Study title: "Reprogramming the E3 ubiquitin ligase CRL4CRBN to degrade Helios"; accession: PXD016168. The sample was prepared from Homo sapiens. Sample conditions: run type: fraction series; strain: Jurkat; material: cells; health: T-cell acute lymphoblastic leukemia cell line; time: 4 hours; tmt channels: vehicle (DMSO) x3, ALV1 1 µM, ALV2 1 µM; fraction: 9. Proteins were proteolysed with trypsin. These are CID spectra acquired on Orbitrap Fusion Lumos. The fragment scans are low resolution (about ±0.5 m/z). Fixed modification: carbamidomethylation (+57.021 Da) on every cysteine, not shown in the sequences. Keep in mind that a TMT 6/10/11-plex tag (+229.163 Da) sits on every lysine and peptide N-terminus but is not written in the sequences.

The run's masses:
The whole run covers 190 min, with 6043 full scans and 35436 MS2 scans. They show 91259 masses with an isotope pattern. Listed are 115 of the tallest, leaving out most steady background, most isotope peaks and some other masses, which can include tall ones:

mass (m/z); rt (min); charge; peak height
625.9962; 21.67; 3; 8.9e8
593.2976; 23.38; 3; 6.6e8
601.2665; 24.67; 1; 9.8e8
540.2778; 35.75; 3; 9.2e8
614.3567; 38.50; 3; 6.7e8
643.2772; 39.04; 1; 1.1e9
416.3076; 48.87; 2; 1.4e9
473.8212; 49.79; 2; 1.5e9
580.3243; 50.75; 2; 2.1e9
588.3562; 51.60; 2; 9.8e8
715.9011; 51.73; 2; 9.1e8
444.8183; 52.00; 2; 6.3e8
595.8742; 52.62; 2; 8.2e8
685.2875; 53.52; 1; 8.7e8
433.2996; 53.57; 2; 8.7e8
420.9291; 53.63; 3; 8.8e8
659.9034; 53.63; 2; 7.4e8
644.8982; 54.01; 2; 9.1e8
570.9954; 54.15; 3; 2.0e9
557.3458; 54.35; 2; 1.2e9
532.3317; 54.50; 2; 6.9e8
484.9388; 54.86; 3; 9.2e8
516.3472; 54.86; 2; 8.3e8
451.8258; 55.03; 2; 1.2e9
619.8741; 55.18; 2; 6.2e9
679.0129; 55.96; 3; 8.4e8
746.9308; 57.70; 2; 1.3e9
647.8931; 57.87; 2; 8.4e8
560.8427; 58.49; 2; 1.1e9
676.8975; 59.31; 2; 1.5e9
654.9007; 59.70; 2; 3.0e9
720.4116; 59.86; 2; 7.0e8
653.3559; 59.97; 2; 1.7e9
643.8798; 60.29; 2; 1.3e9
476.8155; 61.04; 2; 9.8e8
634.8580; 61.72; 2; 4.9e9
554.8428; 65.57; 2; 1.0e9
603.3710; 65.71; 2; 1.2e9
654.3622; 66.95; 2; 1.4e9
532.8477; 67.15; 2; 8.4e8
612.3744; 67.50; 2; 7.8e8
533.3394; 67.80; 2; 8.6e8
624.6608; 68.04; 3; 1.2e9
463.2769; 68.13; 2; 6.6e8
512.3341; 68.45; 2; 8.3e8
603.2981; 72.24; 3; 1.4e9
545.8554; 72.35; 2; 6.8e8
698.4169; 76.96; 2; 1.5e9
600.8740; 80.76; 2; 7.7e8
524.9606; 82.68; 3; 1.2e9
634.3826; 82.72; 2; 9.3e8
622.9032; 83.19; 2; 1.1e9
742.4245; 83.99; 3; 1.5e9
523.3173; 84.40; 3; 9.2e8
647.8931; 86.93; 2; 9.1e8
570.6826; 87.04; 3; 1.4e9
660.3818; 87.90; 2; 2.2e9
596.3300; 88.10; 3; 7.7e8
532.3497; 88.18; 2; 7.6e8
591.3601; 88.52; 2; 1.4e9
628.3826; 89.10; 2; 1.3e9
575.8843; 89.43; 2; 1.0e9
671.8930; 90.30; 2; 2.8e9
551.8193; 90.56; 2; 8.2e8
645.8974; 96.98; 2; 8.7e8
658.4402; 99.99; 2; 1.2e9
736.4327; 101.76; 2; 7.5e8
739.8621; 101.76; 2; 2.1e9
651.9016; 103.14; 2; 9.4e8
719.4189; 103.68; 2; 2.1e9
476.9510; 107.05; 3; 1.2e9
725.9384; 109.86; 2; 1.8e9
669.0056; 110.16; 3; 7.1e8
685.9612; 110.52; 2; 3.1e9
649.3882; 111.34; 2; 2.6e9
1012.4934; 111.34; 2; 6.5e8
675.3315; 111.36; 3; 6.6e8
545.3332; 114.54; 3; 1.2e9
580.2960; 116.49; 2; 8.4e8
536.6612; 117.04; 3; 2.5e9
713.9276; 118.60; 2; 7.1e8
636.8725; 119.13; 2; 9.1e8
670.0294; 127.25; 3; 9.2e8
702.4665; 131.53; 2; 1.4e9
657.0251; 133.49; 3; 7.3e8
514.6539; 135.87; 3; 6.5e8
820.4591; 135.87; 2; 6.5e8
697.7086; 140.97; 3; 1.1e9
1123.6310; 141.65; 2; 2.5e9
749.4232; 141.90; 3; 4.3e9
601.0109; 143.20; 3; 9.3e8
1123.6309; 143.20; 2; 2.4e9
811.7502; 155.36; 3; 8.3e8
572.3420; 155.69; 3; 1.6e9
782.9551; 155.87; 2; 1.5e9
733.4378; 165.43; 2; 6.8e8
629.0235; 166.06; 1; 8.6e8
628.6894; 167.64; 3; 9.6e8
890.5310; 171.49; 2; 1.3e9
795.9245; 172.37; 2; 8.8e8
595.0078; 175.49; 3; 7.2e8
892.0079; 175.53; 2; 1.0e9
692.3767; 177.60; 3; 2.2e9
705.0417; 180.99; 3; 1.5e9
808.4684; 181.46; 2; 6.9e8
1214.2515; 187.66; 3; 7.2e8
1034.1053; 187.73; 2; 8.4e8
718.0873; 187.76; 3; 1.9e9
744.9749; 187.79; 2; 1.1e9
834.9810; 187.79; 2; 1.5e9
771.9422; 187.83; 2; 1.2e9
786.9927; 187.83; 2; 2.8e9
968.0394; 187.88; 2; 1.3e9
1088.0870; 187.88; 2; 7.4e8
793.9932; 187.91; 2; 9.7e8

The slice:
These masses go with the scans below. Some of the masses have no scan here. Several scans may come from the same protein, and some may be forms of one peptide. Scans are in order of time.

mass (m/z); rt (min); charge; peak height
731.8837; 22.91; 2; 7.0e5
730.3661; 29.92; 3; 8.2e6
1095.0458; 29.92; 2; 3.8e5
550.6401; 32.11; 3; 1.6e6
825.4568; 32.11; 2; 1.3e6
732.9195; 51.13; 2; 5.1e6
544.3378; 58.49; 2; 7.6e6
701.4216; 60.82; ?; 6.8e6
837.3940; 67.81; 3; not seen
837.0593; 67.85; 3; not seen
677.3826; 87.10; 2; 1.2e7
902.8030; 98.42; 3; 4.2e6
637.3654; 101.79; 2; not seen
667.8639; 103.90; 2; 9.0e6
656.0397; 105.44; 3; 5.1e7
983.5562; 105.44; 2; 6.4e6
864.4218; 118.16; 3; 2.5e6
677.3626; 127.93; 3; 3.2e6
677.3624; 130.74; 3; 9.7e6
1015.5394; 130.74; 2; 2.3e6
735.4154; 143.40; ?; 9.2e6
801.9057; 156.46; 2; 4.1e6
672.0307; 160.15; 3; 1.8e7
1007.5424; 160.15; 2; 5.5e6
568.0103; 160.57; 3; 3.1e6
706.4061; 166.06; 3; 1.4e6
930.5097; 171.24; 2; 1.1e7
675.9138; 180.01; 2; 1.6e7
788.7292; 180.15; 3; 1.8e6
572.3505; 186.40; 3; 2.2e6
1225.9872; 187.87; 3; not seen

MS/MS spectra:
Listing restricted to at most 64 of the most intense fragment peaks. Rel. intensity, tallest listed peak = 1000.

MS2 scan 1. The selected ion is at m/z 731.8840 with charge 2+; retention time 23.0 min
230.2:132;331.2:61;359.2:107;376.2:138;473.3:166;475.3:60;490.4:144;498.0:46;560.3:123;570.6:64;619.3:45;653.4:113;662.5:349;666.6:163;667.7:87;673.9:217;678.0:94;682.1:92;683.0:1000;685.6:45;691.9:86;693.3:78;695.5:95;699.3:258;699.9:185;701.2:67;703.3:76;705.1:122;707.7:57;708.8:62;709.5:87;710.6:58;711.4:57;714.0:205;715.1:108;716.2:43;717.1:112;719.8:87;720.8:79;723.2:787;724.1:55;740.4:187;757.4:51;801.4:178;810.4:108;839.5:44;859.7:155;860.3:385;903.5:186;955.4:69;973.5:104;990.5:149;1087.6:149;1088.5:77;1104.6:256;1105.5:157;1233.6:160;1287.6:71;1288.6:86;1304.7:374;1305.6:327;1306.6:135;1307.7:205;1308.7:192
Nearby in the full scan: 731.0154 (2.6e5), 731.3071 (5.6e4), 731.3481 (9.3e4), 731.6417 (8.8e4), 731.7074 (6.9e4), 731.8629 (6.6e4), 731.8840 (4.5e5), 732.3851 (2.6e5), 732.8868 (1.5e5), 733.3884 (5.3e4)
Suggested sequence: ENSYSYNK (prob. 0.99)
Source protein: Zinc finger protein 267 (ZNF267, Q14586)
Fragment annotation: 376.2 = y1; 490.4 = y2; 653.4 = y3; 740.4 = y4; 903.5 = y5; 990.5 = y6; 1104.6 = y7; 359.2 = b1; 473.3 = b2; 560.3 = b3; 810.4 = b5; 973.5 = b6; 1087.6 = b7; 955.4 = b6-H2O; 331.2 = a1; 723.2 = precursor-H2O^2; 1088.5 = b7 M+1; 1105.5 = y7 M+1

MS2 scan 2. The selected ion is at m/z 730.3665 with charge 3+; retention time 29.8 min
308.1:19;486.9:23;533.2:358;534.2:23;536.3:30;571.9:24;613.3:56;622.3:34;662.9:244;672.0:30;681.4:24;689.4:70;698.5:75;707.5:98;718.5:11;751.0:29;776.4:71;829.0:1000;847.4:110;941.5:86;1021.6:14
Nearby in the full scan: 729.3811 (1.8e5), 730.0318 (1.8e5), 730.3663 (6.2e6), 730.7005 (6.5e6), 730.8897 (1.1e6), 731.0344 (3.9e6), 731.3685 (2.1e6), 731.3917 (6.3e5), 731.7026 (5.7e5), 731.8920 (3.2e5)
Suggested sequence: PQGSSSQAVATVASRPQCE (prob. 0.90)
Source protein: Tetratricopeptide repeat protein 5 (TTC5, Q8N0Z6)
Fragment annotation: 308.1 = y2; 533.2 = y4; 689.4 = y5; 776.4 = y6; 847.4 = y7; 486.9 = b8^2; 536.3 = b9^2; 571.9 = b10^2; 622.3 = b11^2; 672.0 = b12^2; 707.5 = b13^2; 751.0 = b14^2; 829.0 = b15^2; 941.5 = b17^2; 613.3 = b11-H2O^2; 662.9 = b12-H2O^2; 698.5 = b13-H2O^2; 534.2 = y4 M+1

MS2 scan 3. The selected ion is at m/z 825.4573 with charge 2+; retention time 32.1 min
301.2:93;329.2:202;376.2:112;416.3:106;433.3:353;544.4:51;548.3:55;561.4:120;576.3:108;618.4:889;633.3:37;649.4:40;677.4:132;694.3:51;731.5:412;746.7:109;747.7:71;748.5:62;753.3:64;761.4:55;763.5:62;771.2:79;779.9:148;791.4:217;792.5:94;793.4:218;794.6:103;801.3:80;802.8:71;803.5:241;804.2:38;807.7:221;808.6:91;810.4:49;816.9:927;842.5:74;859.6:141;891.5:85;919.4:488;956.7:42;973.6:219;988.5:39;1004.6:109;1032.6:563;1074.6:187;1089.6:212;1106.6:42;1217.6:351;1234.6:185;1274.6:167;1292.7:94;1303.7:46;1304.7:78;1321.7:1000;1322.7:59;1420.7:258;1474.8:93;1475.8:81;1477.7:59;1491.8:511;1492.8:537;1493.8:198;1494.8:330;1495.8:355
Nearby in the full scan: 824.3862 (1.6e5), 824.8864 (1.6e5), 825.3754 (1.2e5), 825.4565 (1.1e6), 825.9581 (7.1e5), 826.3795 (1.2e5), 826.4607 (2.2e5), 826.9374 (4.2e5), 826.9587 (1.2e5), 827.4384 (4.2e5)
Suggested sequence: VSCTNQLGQGK (prob. 0.99)
Source protein: Mismatch repair endonuclease PMS2 (PMS2, P54278)
Fragment annotation: 376.2 = y1; 433.3 = y2; 561.4 = y3; 618.4 = y4; 731.5 = y5; 859.6 = y6; 973.6 = y7; 1074.6 = y8; 1234.6 = y9; 1321.7 = y10; 329.2 = b1; 416.3 = b2; 576.3 = b3; 677.4 = b4; 791.4 = b5; 919.4 = b6; 1032.6 = b7; 1089.6 = b8; 1217.6 = b9; 1274.6 = b10; 544.4 = y3-NH3; 842.5 = y6-NH3; 956.7 = y7-NH3; 1303.7 = y10-H2O; 1304.7 = y10-NH3; 301.2 = a1; 548.3 = a3; 649.4 = a4; 763.5 = a5; 891.5 = a6; 1004.6 = a7; 816.9 = precursor-H2O^2; 792.5 = b5 M+1; 1322.7 = y10 M+1

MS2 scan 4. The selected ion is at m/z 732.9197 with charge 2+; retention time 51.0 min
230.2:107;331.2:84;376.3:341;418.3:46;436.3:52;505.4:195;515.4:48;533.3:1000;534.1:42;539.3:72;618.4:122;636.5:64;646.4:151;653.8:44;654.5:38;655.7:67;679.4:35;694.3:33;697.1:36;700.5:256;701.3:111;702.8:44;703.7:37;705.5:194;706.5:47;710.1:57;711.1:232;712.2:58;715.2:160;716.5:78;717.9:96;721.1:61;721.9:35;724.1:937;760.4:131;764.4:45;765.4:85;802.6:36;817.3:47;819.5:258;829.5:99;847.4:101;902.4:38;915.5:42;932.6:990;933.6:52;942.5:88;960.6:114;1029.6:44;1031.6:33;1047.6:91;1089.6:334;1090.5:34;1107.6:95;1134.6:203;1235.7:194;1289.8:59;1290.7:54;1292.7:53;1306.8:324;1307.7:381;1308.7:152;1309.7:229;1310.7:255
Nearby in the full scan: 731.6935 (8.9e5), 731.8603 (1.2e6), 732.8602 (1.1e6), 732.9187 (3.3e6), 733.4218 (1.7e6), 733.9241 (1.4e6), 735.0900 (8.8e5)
Suggested sequence: TSDLNSLEK (prob. 0.99)
Source protein: KICSTOR subunit 2 (KICS2, Q96MD2)
Fragment annotation: 376.3 = y1; 505.4 = y2; 618.4 = y3; 705.5 = y4; 819.5 = y5; 932.6 = y6; 1047.6 = y7; 1134.6 = y8; 331.2 = b1; 418.3 = b2; 533.3 = b3; 646.4 = b4; 760.4 = b5; 847.4 = b6; 960.6 = b7; 1089.6 = b8; 915.5 = y6-NH3; 1029.6 = y7-H2O; 829.5 = b6-H2O; 942.5 = b7-H2O; 724.1 = precursor-H2O^2; 706.5 = y4 M+1; 933.6 = y6 M+1; 1090.5 = b8 M+1

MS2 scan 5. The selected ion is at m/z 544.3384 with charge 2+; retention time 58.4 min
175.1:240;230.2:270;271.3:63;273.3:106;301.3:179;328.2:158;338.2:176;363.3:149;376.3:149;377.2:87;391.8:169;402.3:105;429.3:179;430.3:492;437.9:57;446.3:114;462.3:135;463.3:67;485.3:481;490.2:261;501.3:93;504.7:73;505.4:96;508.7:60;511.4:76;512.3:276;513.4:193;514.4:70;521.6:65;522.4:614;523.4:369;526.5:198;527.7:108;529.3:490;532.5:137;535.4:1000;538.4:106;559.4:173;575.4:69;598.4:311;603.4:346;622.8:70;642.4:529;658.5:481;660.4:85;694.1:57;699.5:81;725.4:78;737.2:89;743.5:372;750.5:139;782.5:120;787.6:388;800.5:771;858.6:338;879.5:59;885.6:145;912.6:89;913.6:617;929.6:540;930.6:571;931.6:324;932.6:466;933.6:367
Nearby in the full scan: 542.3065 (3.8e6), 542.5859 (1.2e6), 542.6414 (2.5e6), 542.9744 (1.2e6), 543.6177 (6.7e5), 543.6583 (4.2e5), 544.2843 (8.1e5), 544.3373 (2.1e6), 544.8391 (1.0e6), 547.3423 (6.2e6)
Suggested sequence: AEVLTGLR (prob. 0.99)
Source protein: Eukaryotic translation initiation factor 2-alpha kinase 1 (EIF2AK1, Q9BQI3)
Fragment annotation: 175.1 = y1; 446.3 = y4; 559.4 = y5; 658.5 = y6; 787.6 = y7; 301.3 = b1; 430.3 = b2; 529.3 = b3; 642.4 = b4; 743.5 = b5; 800.5 = b6; 913.6 = b7; 328.2 = y3-NH3; 429.3 = y4-NH3; 511.4 = b3-H2O; 725.4 = b5-H2O; 782.5 = b6-H2O; 273.3 = a1; 402.3 = a2; 501.3 = a3; 885.6 = a7; 535.4 = precursor-H2O^2

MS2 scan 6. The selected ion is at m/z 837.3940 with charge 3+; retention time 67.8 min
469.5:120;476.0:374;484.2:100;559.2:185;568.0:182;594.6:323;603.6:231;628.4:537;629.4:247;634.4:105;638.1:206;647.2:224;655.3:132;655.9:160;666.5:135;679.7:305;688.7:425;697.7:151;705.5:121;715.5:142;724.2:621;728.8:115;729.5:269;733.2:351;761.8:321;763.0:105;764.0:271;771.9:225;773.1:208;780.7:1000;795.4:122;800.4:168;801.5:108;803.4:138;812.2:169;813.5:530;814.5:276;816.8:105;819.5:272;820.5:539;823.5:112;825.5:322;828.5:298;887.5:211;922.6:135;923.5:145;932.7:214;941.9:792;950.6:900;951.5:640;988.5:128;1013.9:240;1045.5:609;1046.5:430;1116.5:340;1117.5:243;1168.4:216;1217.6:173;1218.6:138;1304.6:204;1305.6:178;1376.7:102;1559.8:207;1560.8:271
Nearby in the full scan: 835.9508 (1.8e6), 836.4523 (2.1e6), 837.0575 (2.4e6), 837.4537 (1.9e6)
Suggested sequence: MFASFHPSASTAGTSGDSGPPDR via the M+1 peak (prob. 0.99)
Source protein: PHD finger protein 1 (PHF1, O43189)
Fragment annotation: 484.2 = y4; 628.4 = y6; 800.4 = y8; 887.5 = y9; 988.5 = y10; 1045.5 = y11; 1116.5 = y12; 1217.6 = y13; 1304.6 = y14; 688.7 = y15^2; 1559.8 = y17; 780.7 = y17^2; 922.6 = y19^2; 813.5 = b5; 950.6 = b6; 476.0 = b6^2; 568.0 = b8^2; 603.6 = b9^2; 647.2 = b10^2; 733.2 = b12^2; 761.8 = b13^2; 812.2 = b14^2; 941.9 = b17^2; 795.4 = b5-H2O; 629.4 = y6 M+1; 801.5 = y8 M+1; 814.5 = b5 M+1; 951.5 = b6 M+1; 1046.5 = y11 M+1; 1117.5 = y12 M+1; 1218.6 = y13 M+1; 1305.6 = y14 M+1

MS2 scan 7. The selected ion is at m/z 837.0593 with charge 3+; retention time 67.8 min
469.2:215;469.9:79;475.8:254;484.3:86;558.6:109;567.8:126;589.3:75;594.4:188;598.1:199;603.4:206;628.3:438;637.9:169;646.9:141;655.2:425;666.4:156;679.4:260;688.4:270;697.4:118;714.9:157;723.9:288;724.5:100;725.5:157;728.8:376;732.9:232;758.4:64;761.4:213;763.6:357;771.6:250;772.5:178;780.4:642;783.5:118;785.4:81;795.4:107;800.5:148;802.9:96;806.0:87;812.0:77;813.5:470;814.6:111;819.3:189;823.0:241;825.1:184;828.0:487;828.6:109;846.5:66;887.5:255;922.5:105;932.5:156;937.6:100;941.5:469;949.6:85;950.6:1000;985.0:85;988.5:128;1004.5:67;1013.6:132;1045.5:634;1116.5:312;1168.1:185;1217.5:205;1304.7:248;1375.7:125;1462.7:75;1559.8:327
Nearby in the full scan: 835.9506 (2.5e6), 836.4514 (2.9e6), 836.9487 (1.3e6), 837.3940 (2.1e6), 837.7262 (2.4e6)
Suggested sequence: MFASFHPSASTAGTSGDSGPPDR (prob. 0.99)
Source protein: PHD finger protein 1 (PHF1, O43189)
Fragment annotation: 484.3 = y4; 628.3 = y6; 800.5 = y8; 887.5 = y9; 988.5 = y10; 1045.5 = y11; 1116.5 = y12; 1217.5 = y13; 1304.7 = y14; 1375.7 = y15; 1462.7 = y16; 1559.8 = y17; 780.4 = y17^2; 666.4 = b4; 813.5 = b5; 950.6 = b6; 475.8 = b6^2; 567.8 = b8^2; 603.4 = b9^2; 646.9 = b10^2; 697.4 = b11^2; 732.9 = b12^2; 761.4 = b13^2; 812.0 = b14^2; 941.5 = b17^2; 985.0 = b18^2; 1013.6 = b19^2; 1168.1 = b22^2; 679.4 = y15-H2O^2; 771.6 = y17-H2O^2; 795.4 = b5-H2O; 802.9 = b14-H2O^2; 846.5 = b15-H2O^2; 1004.5 = b19-H2O^2; 688.4 = y15^2 or b11-H2O^2; 922.5 = y19^2 or a6; 932.5 = b6-H2O or b17-H2O^2; 814.6 = b5 M+1

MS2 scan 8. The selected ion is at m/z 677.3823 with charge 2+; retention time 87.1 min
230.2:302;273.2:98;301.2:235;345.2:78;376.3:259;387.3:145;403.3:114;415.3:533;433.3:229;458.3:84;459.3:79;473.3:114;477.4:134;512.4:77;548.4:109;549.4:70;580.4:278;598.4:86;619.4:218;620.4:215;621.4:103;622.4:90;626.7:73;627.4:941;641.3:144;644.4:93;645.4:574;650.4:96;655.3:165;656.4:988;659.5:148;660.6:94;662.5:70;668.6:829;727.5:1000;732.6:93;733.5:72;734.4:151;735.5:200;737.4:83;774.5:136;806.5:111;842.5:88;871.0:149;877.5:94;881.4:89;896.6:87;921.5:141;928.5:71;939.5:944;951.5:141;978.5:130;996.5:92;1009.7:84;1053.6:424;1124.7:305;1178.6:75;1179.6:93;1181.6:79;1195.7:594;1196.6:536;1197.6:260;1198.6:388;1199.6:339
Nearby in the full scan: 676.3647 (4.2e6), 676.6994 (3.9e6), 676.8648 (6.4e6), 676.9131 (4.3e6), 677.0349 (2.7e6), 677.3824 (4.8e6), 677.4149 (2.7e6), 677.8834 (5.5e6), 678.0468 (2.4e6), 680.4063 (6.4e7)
Suggested sequence: ANPDFFGK (prob. 0.99)
Source protein: KICSTOR subunit 2 (KICS2, Q96MD2)
Fragment annotation: 376.3 = y1; 433.3 = y2; 580.4 = y3; 727.5 = y4; 842.5 = y5; 939.5 = y6; 1053.6 = y7; 301.2 = b1; 415.3 = b2; 512.4 = b3; 627.4 = b4; 774.5 = b5; 921.5 = b6; 978.5 = b7; 273.2 = a1; 387.3 = a2; 668.6 = precursor-H2O^2

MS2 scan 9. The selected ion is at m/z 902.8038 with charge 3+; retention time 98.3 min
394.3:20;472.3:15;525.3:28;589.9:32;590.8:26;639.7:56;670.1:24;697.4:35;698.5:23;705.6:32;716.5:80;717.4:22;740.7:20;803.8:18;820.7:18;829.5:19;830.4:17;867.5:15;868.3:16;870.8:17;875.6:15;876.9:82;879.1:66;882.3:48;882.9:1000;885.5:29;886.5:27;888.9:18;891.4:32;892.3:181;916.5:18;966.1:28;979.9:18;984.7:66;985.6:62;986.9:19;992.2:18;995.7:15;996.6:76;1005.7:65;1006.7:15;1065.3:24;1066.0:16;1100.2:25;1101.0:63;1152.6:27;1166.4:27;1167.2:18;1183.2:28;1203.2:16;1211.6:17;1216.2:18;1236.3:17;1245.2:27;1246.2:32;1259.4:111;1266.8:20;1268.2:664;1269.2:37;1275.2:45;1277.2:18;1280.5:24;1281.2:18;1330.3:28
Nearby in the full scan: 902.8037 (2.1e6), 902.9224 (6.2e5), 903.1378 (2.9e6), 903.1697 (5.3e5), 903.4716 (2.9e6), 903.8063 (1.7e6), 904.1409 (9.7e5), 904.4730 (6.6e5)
Suggested sequence: no confident match

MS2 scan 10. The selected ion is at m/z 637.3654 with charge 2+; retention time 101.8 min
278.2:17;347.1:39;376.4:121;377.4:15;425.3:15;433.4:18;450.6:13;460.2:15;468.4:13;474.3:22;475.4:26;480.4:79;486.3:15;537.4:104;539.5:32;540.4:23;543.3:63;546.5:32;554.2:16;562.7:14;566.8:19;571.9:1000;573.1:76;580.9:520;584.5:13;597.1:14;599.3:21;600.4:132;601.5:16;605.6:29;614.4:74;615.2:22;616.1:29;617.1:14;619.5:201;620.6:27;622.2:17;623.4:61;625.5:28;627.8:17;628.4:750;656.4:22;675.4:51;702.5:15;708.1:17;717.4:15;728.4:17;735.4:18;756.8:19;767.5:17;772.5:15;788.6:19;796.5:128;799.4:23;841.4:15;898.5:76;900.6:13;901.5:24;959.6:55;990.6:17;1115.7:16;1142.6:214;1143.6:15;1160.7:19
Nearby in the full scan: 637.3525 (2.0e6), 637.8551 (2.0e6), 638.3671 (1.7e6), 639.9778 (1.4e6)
Suggested sequence: SYTM(ox)IGK (prob. 0.95)
Source protein: Kinesin-like protein KIF26A (KIF26A, Q9ULI4) (or a close relative)
Fragment annotation: 376.4 = y1; 546.5 = y3; 480.4 = b2; 898.5 = b6; 675.4 = y4-H2O; 628.4 = precursor-H2O^2; 377.4 = y1 M+1

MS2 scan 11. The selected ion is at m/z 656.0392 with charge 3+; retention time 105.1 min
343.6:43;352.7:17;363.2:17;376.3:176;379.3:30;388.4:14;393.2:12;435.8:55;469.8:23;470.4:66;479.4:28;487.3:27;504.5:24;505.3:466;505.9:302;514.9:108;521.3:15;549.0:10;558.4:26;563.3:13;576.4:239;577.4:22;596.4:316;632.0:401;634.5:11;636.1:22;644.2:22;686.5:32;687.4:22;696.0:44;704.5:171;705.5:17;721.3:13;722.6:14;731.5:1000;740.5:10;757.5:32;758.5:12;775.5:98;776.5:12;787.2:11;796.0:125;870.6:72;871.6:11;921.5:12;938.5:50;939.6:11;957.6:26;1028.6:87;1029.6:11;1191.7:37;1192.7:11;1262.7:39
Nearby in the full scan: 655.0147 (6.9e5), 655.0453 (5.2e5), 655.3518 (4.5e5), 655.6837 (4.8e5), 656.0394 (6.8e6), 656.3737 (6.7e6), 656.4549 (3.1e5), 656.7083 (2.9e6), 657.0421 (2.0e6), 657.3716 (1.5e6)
Suggested sequence: ISQQALSAYAQAEK (prob. 0.99)
Source protein: Tetratricopeptide repeat protein 5 (TTC5, Q8N0Z6)
Fragment annotation: 376.3 = y1; 505.3 = y2; 576.4 = y3; 704.5 = y4; 775.5 = y5; 938.5 = y6; 469.8 = y6^2; 870.6 = b6; 435.8 = b6^2; 957.6 = b7; 479.4 = b7^2; 1028.6 = b8; 514.9 = b8^2; 1191.7 = b9; 596.4 = b9^2; 1262.7 = b10; 632.0 = b10^2; 731.5 = b12^2; 796.0 = b13^2; 487.3 = y2-H2O; 577.4 = y3 M+1; 705.5 = y4 M+1; 776.5 = y5 M+1; 871.6 = b6 M+1; 1029.6 = b8 M+1; 1192.7 = b9 M+1

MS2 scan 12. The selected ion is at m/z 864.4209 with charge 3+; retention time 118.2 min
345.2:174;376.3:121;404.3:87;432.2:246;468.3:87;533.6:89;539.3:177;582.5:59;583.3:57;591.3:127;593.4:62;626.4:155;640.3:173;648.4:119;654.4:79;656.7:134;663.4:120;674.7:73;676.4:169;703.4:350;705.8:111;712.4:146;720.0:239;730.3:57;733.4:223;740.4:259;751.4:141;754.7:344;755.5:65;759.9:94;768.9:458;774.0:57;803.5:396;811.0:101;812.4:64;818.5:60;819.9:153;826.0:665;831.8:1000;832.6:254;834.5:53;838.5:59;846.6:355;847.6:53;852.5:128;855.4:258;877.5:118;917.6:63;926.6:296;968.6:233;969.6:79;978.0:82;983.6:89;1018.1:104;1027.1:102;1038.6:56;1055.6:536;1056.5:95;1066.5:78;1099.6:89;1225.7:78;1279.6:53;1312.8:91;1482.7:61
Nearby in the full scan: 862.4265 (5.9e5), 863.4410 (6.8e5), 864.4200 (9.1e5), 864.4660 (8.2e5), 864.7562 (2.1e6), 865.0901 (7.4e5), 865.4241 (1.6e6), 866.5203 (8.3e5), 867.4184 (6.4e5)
Suggested sequence: IIHGSES(ph)MDSGISLDNSYK (prob. 0.50) or IIHGS(ph)ESMDSGISLDNSYK (prob. 0.45)
Source protein: Caspase-3 (CASP3, P42574)
Fragment annotation for the first candidate: 376.3 = y1; 539.3 = y2; 626.4 = y3; 740.4 = y4; 855.4 = y5; 968.6 = y6; 1055.6 = y7; 1225.7 = y9; 1312.8 = y10; 656.7 = y10^2; 593.4 = b3; 1279.6 = b9; 640.3 = b9^2; 712.4 = b11^2; 768.9 = b12^2; 812.4 = b13^2; 926.6 = b15^2; 983.6 = b16^2; 1027.1 = b17^2; 1038.6 = y7-NH3; 468.3 = b7-H3PO4^2; 1066.5 = b8-H3PO4; 591.3 = b9-H3PO4^2; 674.7 = b10-H2O^2; 663.4 = b11-H3PO4^2; 703.4 = b11-H2O^2; 720.0 = b12-H3PO4^2; 759.9 = b12-H2O^2; 803.5 = b13-H2O^2; 819.9 = b14-H3PO4^2; 877.5 = b15-H3PO4^2; 917.6 = b15-H2O^2; 978.0 = b17-H3PO4^2; 1018.1 = b17-H2O^2; 1099.6 = b18-H2O^2; 831.8 = precursor-H3PO4^3; 969.6 = y6 M+1; 1056.5 = y7 M+1

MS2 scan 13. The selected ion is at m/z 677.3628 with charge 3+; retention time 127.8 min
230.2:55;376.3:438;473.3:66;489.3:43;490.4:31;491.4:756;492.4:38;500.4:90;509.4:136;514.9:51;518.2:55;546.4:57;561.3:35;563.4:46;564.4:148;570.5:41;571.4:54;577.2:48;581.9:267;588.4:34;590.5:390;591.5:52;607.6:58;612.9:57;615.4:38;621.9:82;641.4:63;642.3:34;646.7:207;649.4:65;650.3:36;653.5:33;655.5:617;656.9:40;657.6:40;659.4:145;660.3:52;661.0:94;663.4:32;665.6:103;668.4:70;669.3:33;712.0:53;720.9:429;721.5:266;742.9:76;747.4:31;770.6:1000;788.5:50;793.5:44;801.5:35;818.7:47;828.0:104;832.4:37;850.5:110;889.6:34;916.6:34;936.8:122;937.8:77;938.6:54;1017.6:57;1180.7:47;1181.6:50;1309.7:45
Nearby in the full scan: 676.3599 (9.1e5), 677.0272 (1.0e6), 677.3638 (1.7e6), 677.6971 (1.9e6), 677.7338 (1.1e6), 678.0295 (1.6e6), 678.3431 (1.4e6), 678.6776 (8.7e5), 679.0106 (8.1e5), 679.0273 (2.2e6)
Suggested sequence: VQLAM(ox)QTYEMVDK (prob. 0.99)
Source protein: Inhibitor of growth protein 4 (ING4, Q9UNL4) (or a close relative)
Fragment annotation: 376.3 = y1; 491.4 = y2; 590.5 = y3; 721.5 = y4; 850.5 = y5; 621.9 = y8^2; 570.5 = b3; 641.4 = b4; 788.5 = b5; 916.6 = b6; 1017.6 = b7; 509.4 = b7^2; 1180.7 = b8; 1309.7 = b9; 655.5 = b9^2; 720.9 = b10^2; 770.6 = b11^2; 828.0 = b12^2; 473.3 = y2-H2O; 832.4 = y5-H2O; 500.4 = b7-H2O^2; 581.9 = b8-H2O^2; 646.7 = b9-H2O^2; 492.4 = y2 M+1; 591.5 = y3 M+1; 642.3 = b4 M+1

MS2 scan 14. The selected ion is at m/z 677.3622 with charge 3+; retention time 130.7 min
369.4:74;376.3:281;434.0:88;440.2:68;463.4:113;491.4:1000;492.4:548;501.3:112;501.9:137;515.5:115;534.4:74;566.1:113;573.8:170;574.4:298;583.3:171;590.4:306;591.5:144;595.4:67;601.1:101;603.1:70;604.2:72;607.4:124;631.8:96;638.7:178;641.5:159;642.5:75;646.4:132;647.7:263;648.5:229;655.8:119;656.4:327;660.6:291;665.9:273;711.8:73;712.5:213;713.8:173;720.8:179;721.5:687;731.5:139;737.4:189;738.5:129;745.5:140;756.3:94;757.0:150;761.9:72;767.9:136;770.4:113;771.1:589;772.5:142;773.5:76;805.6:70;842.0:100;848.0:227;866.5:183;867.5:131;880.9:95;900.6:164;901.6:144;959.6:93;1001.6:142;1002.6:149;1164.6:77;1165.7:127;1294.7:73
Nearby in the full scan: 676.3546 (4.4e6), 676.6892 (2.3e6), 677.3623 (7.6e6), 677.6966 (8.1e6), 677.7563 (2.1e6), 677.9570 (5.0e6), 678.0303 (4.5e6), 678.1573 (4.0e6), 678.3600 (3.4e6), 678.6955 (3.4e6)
Same precursor as scan 13, but 3 min later. A modification may sit on another residue here, which would move the fragments between the two sites. The peaks in common include that scan's b4, b10^2, b11^2, y1, y2 and y3.
Suggested sequence: VQLAMQTYEM(ox)VDK (prob. 0.99)
Source protein: Inhibitor of growth protein 4 (ING4, Q9UNL4) (or a close relative)
Fragment annotation: 376.3 = y1; 491.4 = y2; 590.4 = y3; 737.4 = y4; 369.4 = y4^2; 866.5 = y5; 515.5 = y6^2; 566.1 = y7^2; 641.5 = b4; 772.5 = b5; 900.6 = b6; 1001.6 = b7; 501.3 = b7^2; 1164.6 = b8; 647.7 = b9^2; 720.8 = b10^2; 770.4 = b11^2; 573.8 = b8-H2O^2; 711.8 = b10-H2O^2; 591.5 = y3 M+1; 642.5 = b4 M+1; 773.5 = b5 M+1; 867.5 = y5 M+1

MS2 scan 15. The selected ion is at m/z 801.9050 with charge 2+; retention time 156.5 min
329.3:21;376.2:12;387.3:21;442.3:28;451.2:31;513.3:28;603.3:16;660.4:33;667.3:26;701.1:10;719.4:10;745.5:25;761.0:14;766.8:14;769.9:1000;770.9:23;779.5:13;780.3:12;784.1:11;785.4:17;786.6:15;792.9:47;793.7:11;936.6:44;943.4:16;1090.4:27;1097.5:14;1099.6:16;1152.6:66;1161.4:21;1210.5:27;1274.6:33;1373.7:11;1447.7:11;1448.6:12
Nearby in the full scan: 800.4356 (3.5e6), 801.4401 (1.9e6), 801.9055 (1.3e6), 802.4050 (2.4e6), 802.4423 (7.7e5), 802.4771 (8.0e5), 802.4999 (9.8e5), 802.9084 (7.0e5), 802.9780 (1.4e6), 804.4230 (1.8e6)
Suggested sequence: VLAFFETDM(ox)ER (prob. 0.99)
Source protein: KIF-binding protein (KIFBP, Q96EK5)
Fragment annotation: 451.2 = y3; 667.3 = y5; 1090.4 = y8; 1161.4 = y9; 1274.6 = y10; 329.3 = b1; 442.3 = b2; 513.3 = b3; 660.4 = b4; 936.6 = b6; 1152.6 = b8; 792.9 = precursor-H2O^2

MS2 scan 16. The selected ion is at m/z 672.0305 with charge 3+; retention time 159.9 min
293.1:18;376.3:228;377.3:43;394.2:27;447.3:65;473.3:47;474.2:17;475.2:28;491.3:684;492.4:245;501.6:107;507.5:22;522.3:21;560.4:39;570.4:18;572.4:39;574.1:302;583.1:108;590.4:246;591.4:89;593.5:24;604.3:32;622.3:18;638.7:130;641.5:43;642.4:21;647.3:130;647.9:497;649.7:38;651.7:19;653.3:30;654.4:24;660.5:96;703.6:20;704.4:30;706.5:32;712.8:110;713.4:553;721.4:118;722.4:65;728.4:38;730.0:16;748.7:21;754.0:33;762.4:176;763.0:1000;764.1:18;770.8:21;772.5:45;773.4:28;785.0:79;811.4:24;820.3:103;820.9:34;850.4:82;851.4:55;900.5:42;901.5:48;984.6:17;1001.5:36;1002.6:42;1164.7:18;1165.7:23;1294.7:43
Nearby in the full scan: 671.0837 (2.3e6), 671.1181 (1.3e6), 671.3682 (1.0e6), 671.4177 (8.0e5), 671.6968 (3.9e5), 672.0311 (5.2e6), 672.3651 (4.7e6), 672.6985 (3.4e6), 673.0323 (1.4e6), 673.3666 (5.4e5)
Against scan 14, the neutral mass is about 16.00 Da lighter. The peaks in common include scan 14's b6, b7, b7^2, b8, b9^2, y1, y2 and y3. Shifted by that mass, divided by the ion's charge: scan 14's b10^2 to 712.8, b11^2 to 762.4, y4 to 721.4, y5 to 850.4, y6^2 to 507.5.
Suggested sequence: VQLAMQTYEMVDK (prob. 0.99)
Source protein: Inhibitor of growth protein 4 (ING4, Q9UNL4) (or a close relative)
Fragment annotation: 376.3 = y1; 491.3 = y2; 590.4 = y3; 721.4 = y4; 850.4 = y5; 507.5 = y6^2; 570.4 = b3; 641.5 = b4; 772.5 = b5; 900.5 = b6; 1001.5 = b7; 501.6 = b7^2; 1164.7 = b8; 583.1 = b8^2; 647.3 = b9^2; 712.8 = b10^2; 762.4 = b11^2; 820.3 = b12^2; 473.3 = y2-H2O; 572.4 = y3-H2O; 574.1 = b8-H2O^2; 377.3 = y1 M+1; 474.2 = y2-H2O M+1; 492.4 = y2 M+1; 591.4 = y3 M+1; 642.4 = b4 M+1; 722.4 = y4 M+1; 773.4 = b5 M+1; 851.4 = y5 M+1

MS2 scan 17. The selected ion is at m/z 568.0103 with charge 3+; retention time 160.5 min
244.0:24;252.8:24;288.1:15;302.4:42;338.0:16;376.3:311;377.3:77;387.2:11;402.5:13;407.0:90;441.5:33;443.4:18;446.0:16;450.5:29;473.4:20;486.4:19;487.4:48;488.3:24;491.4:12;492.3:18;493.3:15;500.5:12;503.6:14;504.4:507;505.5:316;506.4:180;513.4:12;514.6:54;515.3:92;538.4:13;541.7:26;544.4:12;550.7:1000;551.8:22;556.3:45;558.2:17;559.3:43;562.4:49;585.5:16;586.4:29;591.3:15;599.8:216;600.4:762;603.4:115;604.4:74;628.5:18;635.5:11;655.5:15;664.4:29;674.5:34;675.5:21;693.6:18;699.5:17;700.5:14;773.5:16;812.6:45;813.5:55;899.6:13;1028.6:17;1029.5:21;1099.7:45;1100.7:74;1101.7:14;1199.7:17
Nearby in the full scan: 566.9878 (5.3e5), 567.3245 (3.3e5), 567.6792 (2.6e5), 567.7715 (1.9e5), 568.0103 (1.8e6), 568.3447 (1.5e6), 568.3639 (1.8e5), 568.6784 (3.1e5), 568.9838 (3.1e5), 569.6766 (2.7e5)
Suggested sequence: LGADLLSEAVQK (prob. 0.99)
Source protein: Probable ATP-dependent RNA helicase DDX59 (DDX59, Q5T1V6)
Fragment annotation: 376.3 = y1; 504.4 = y2; 252.8 = y2^2; 603.4 = y3; 302.4 = y3^2; 674.5 = y4; 812.6 = b6; 407.0 = b6^2; 899.6 = b7; 450.5 = b7^2; 1028.6 = b8; 1099.7 = b9; 550.7 = b9^2; 599.8 = b10^2; 487.4 = y2-NH3; 441.5 = b7-H2O^2; 377.3 = y1 M+1

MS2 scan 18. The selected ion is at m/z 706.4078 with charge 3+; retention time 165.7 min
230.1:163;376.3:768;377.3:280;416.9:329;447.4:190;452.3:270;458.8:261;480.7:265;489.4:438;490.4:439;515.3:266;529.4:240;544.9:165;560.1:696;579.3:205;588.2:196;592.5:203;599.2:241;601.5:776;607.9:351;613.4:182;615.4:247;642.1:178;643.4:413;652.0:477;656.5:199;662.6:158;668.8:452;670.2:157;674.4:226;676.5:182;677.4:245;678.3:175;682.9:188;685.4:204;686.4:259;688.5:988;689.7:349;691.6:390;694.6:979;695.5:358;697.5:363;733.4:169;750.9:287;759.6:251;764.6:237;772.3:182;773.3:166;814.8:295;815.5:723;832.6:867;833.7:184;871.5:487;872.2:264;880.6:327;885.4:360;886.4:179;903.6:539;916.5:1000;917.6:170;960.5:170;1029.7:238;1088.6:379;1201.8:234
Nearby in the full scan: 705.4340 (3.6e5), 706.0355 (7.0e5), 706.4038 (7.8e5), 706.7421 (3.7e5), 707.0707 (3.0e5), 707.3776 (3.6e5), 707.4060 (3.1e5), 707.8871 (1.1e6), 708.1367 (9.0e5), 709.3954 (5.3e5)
Suggested sequence: no peptide assigned

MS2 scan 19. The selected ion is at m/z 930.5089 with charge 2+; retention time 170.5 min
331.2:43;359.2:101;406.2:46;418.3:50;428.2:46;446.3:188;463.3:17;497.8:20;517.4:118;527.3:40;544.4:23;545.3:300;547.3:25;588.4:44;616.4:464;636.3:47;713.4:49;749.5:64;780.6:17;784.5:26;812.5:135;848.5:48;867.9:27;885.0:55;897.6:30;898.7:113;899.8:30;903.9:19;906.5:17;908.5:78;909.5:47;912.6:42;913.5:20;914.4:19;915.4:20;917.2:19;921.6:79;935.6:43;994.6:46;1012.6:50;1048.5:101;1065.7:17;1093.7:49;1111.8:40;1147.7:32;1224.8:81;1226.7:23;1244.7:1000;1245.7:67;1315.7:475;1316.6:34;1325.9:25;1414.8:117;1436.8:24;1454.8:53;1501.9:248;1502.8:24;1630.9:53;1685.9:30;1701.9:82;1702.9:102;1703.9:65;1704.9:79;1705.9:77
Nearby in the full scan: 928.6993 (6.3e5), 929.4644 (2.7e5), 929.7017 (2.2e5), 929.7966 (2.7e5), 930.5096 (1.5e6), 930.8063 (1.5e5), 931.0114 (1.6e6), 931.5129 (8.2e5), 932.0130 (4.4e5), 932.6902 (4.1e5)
Suggested sequence: ESVAPVLSVLTECAR (prob. 0.99)
Source protein: Chaperone Ric-8A (RIC8A, Q9NPQ8)
Fragment annotation: 406.2 = y3; 636.3 = y5; 749.5 = y6; 848.5 = y7; 935.6 = y8; 1048.5 = y9; 1147.7 = y10; 1244.7 = y11; 1315.7 = y12; 1414.8 = y13; 1501.9 = y14; 359.2 = b1; 446.3 = b2; 545.3 = b3; 616.4 = b4; 713.4 = b5; 812.5 = b6; 1012.6 = b8; 1111.8 = b9; 1224.8 = b10; 1325.9 = b11; 1454.8 = b12; 1685.9 = b14; 1226.7 = y11-H2O; 428.2 = b2-H2O; 527.3 = b3-H2O; 994.6 = b8-H2O; 1093.7 = b9-H2O; 1436.8 = b12-H2O; 331.2 = a1; 418.3 = a2; 517.4 = a3; 588.4 = a4; 784.5 = a6; 897.6 = a7; 921.6 = precursor-H2O^2; 1245.7 = y11 M+1; 1316.6 = y12 M+1; 1502.8 = y14 M+1

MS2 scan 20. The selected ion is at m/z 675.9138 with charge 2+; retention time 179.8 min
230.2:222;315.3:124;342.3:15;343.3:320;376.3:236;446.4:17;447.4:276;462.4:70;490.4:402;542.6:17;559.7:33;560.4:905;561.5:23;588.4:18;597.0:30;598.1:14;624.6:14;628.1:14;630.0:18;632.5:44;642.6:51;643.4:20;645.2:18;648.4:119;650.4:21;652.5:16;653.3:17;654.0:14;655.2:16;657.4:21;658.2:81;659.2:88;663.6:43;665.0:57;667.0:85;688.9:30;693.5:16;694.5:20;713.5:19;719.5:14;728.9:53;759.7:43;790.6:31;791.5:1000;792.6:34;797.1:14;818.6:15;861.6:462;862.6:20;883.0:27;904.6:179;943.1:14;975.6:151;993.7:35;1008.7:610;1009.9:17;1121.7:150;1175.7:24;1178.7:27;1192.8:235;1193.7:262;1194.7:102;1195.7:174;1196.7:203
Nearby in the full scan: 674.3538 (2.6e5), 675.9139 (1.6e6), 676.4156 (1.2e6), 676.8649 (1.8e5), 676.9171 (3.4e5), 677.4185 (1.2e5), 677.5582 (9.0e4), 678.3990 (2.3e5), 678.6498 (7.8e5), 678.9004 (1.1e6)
Suggested sequence: LFWDIAK (prob. 0.95)
Source protein: Probable ATP-dependent RNA helicase DDX59 (DDX59, Q5T1V6)
Fragment annotation: 376.3 = y1; 447.4 = y2; 560.4 = y3; 861.6 = y5; 1008.7 = y6; 343.3 = b1; 490.4 = b2; 791.5 = b4; 904.6 = b5; 975.6 = b6; 657.4 = y4-H2O; 315.3 = a1; 462.4 = a2; 648.4 = a3; 667.0 = precursor-H2O^2; 561.5 = y3 M+1; 792.6 = b4 M+1; 862.6 = y5 M+1

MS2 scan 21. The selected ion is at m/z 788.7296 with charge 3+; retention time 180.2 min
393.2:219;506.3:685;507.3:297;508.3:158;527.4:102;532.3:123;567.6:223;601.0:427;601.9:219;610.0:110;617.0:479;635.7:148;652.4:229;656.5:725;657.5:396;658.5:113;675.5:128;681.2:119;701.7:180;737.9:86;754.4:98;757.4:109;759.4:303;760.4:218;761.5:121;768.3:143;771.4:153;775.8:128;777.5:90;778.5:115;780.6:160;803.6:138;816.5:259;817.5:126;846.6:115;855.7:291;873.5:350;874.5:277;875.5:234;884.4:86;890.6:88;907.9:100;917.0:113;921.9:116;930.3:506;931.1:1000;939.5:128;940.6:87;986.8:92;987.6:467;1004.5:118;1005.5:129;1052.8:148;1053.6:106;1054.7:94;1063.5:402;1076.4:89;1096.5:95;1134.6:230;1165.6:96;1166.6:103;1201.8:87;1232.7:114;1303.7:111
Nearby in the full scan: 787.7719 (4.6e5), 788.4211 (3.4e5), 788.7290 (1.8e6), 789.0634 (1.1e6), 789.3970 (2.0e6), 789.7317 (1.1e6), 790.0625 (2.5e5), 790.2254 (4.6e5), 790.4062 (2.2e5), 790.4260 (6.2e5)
Suggested sequence: LALEPGENFCMGGPGVIMSR (prob. 0.99)
Source protein: Chondroitin sulfate synthase 1 (CHSY1, Q86X52)
Fragment annotation: 393.2 = y3; 506.3 = y4; 759.4 = y7; 816.5 = y8; 873.5 = y9; 1004.5 = y10; 527.4 = b3; 939.5 = b7; 601.0 = b9^2; 803.6 = b13^2; 930.3 = b16^2; 986.8 = b17^2; 656.5 = b4 or y12^2; 507.3 = y4 M+1; 817.5 = y8 M+1; 940.6 = b7 M+1

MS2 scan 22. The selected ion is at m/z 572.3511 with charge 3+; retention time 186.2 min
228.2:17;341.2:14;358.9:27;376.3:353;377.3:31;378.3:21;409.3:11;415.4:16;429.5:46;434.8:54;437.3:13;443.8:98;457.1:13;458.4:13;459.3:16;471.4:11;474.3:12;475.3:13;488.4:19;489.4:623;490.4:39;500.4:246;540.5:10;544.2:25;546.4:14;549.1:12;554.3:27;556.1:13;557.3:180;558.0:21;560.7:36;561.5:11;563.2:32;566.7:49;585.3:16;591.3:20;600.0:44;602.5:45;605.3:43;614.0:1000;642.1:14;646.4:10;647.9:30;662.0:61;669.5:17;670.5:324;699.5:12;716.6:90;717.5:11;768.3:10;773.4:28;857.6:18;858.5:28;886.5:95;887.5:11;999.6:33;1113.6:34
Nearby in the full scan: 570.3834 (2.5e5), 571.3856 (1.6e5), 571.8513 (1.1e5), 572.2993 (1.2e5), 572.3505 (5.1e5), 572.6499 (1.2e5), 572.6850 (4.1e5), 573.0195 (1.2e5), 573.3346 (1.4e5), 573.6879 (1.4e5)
Suggested sequence: ETPDTLLNILK (prob. 0.99)
Source protein: Serine/threonine-protein kinase Nek3 (NEK3, P51956)
Fragment annotation: 376.3 = y1; 489.4 = y2; 602.5 = y3; 716.6 = y4; 358.9 = y4^2; 773.4 = b5; 886.5 = b6; 443.8 = b6^2; 999.6 = b7; 500.4 = b7^2; 1113.6 = b8; 614.0 = b9^2; 670.5 = b10^2; 434.8 = b6-H2O^2; 557.3 = b3 or b8^2; 377.3 = y1 M+1; 490.4 = y2 M+1; 717.5 = y4 M+1; 887.5 = b6 M+1

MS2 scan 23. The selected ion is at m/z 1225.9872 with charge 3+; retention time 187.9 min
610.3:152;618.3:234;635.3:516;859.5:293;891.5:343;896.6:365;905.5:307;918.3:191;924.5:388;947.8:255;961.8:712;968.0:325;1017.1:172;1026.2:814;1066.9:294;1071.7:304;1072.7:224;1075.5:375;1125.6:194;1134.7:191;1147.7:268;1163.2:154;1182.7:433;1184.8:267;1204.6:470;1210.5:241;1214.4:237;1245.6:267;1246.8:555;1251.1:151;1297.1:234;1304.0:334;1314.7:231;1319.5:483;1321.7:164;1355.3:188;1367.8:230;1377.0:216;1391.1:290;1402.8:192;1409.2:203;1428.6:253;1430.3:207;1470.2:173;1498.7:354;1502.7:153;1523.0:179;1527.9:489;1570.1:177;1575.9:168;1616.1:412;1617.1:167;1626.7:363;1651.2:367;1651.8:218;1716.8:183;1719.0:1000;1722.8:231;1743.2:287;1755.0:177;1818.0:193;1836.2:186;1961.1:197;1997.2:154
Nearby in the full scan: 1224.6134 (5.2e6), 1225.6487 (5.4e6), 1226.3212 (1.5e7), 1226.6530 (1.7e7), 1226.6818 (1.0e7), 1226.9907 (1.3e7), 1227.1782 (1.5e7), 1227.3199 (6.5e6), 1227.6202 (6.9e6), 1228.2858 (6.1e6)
Suggested sequence: GLPQLGTLGAGNHYAEIQVVDEIFNEYAAK (prob. 0.90)
Source protein: RNA-splicing ligase RtcB homolog (RTCB, Q9Y3I0)
Fragment annotation: 924.5 = y6; 1071.7 = y7; 1428.6 = y10; 1527.9 = y11; 1626.7 = y12; 1755.0 = y13; 1997.2 = y15; 1391.1 = y23^2; 1470.2 = y25^2; 896.6 = b7; 905.5 = b16^2; 961.8 = b17^2; 1075.5 = b19^2; 1246.8 = b22^2; 1377.0 = b24^2; 1498.7 = b26^2; 1651.2 = b29^2; 1367.8 = b24-H2O^2; 1066.9 = b9 or b19-NH3^2; 1184.8 = y8 or y18^2; 1072.7 = y7 M+1

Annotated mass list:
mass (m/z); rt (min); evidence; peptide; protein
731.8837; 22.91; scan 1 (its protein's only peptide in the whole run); ENSYSYNK; ZNF267 (rests on one peptide)
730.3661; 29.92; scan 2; PQGSSSQAVATVASRPQCE; TTC5
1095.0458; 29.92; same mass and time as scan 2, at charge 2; PQGSSSQAVATVASRPQCE; TTC5
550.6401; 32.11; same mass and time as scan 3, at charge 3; VSCTNQLGQGK; PMS2
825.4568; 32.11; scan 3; VSCTNQLGQGK; PMS2
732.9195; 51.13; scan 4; TSDLNSLEK; KICS2
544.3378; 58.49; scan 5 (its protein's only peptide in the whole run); AEVLTGLR; EIF2AK1 (rests on one peptide)
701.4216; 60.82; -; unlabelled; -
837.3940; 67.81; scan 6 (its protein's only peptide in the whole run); MFASFHPSASTAGTSGDSGPPDR via the M+1 peak; PHF1 (rests on one peptide)
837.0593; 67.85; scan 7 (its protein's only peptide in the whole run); MFASFHPSASTAGTSGDSGPPDR; PHF1 (rests on one peptide)
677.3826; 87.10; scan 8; ANPDFFGK; KICS2
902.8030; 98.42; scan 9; unlabelled; -
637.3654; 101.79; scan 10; SYTM(ox)IGK; KIF26A (or a close relative)
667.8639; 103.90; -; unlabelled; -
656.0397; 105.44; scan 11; ISQQALSAYAQAEK; TTC5
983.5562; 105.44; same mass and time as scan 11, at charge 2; ISQQALSAYAQAEK; TTC5
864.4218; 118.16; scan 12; IIHGSES(ph)MDSGISLDNSYK (site uncertain); CASP3
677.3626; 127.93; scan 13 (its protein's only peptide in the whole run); VQLAM(ox)QTYEMVDK; ING4 (or a close relative) (rests on one peptide)
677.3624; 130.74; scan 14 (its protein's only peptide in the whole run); VQLAMQTYEM(ox)VDK; ING4 (or a close relative) (rests on one peptide)
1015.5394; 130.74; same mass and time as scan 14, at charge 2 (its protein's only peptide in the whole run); VQLAMQTYEM(ox)VDK; ING4 (or a close relative) (rests on one peptide)
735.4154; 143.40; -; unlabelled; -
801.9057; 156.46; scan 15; VLAFFETDM(ox)ER; KIFBP
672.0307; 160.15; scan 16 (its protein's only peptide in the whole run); VQLAMQTYEMVDK; ING4 (or a close relative) (rests on one peptide)
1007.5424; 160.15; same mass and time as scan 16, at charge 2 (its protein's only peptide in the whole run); VQLAMQTYEMVDK; ING4 (or a close relative) (rests on one peptide)
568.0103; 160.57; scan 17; LGADLLSEAVQK; DDX59
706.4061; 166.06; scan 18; unlabelled; -
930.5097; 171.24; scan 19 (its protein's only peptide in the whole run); ESVAPVLSVLTECAR; RIC8A (rests on one peptide)
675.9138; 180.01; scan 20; LFWDIAK; DDX59
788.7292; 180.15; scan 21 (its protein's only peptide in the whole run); LALEPGENFCMGGPGVIMSR; CHSY1 (rests on one peptide)
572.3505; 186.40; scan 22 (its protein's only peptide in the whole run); ETPDTLLNILK; NEK3 (rests on one peptide)
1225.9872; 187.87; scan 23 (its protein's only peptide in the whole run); GLPQLGTLGAGNHYAEIQVVDEIFNEYAAK; RTCB (rests on one peptide)

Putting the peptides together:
- Scans 2 and 11: 2 peptides of Tetratricopeptide repeat protein 5 (TTC5, Q8N0Z6). These scans cover residues 202-215 and 422-440 of its 440 residues.
- Scans 4 and 8: 2 peptides of KICSTOR subunit 2 (KICS2, Q96MD2). These scans cover residues 293-300 and 372-380 of its 445 residues.
- Scans 17 and 20: 2 peptides of Probable ATP-dependent RNA helicase DDX59 (DDX59, Q5T1V6). These scans cover residues 455-466 and 556-562 of its 619 residues.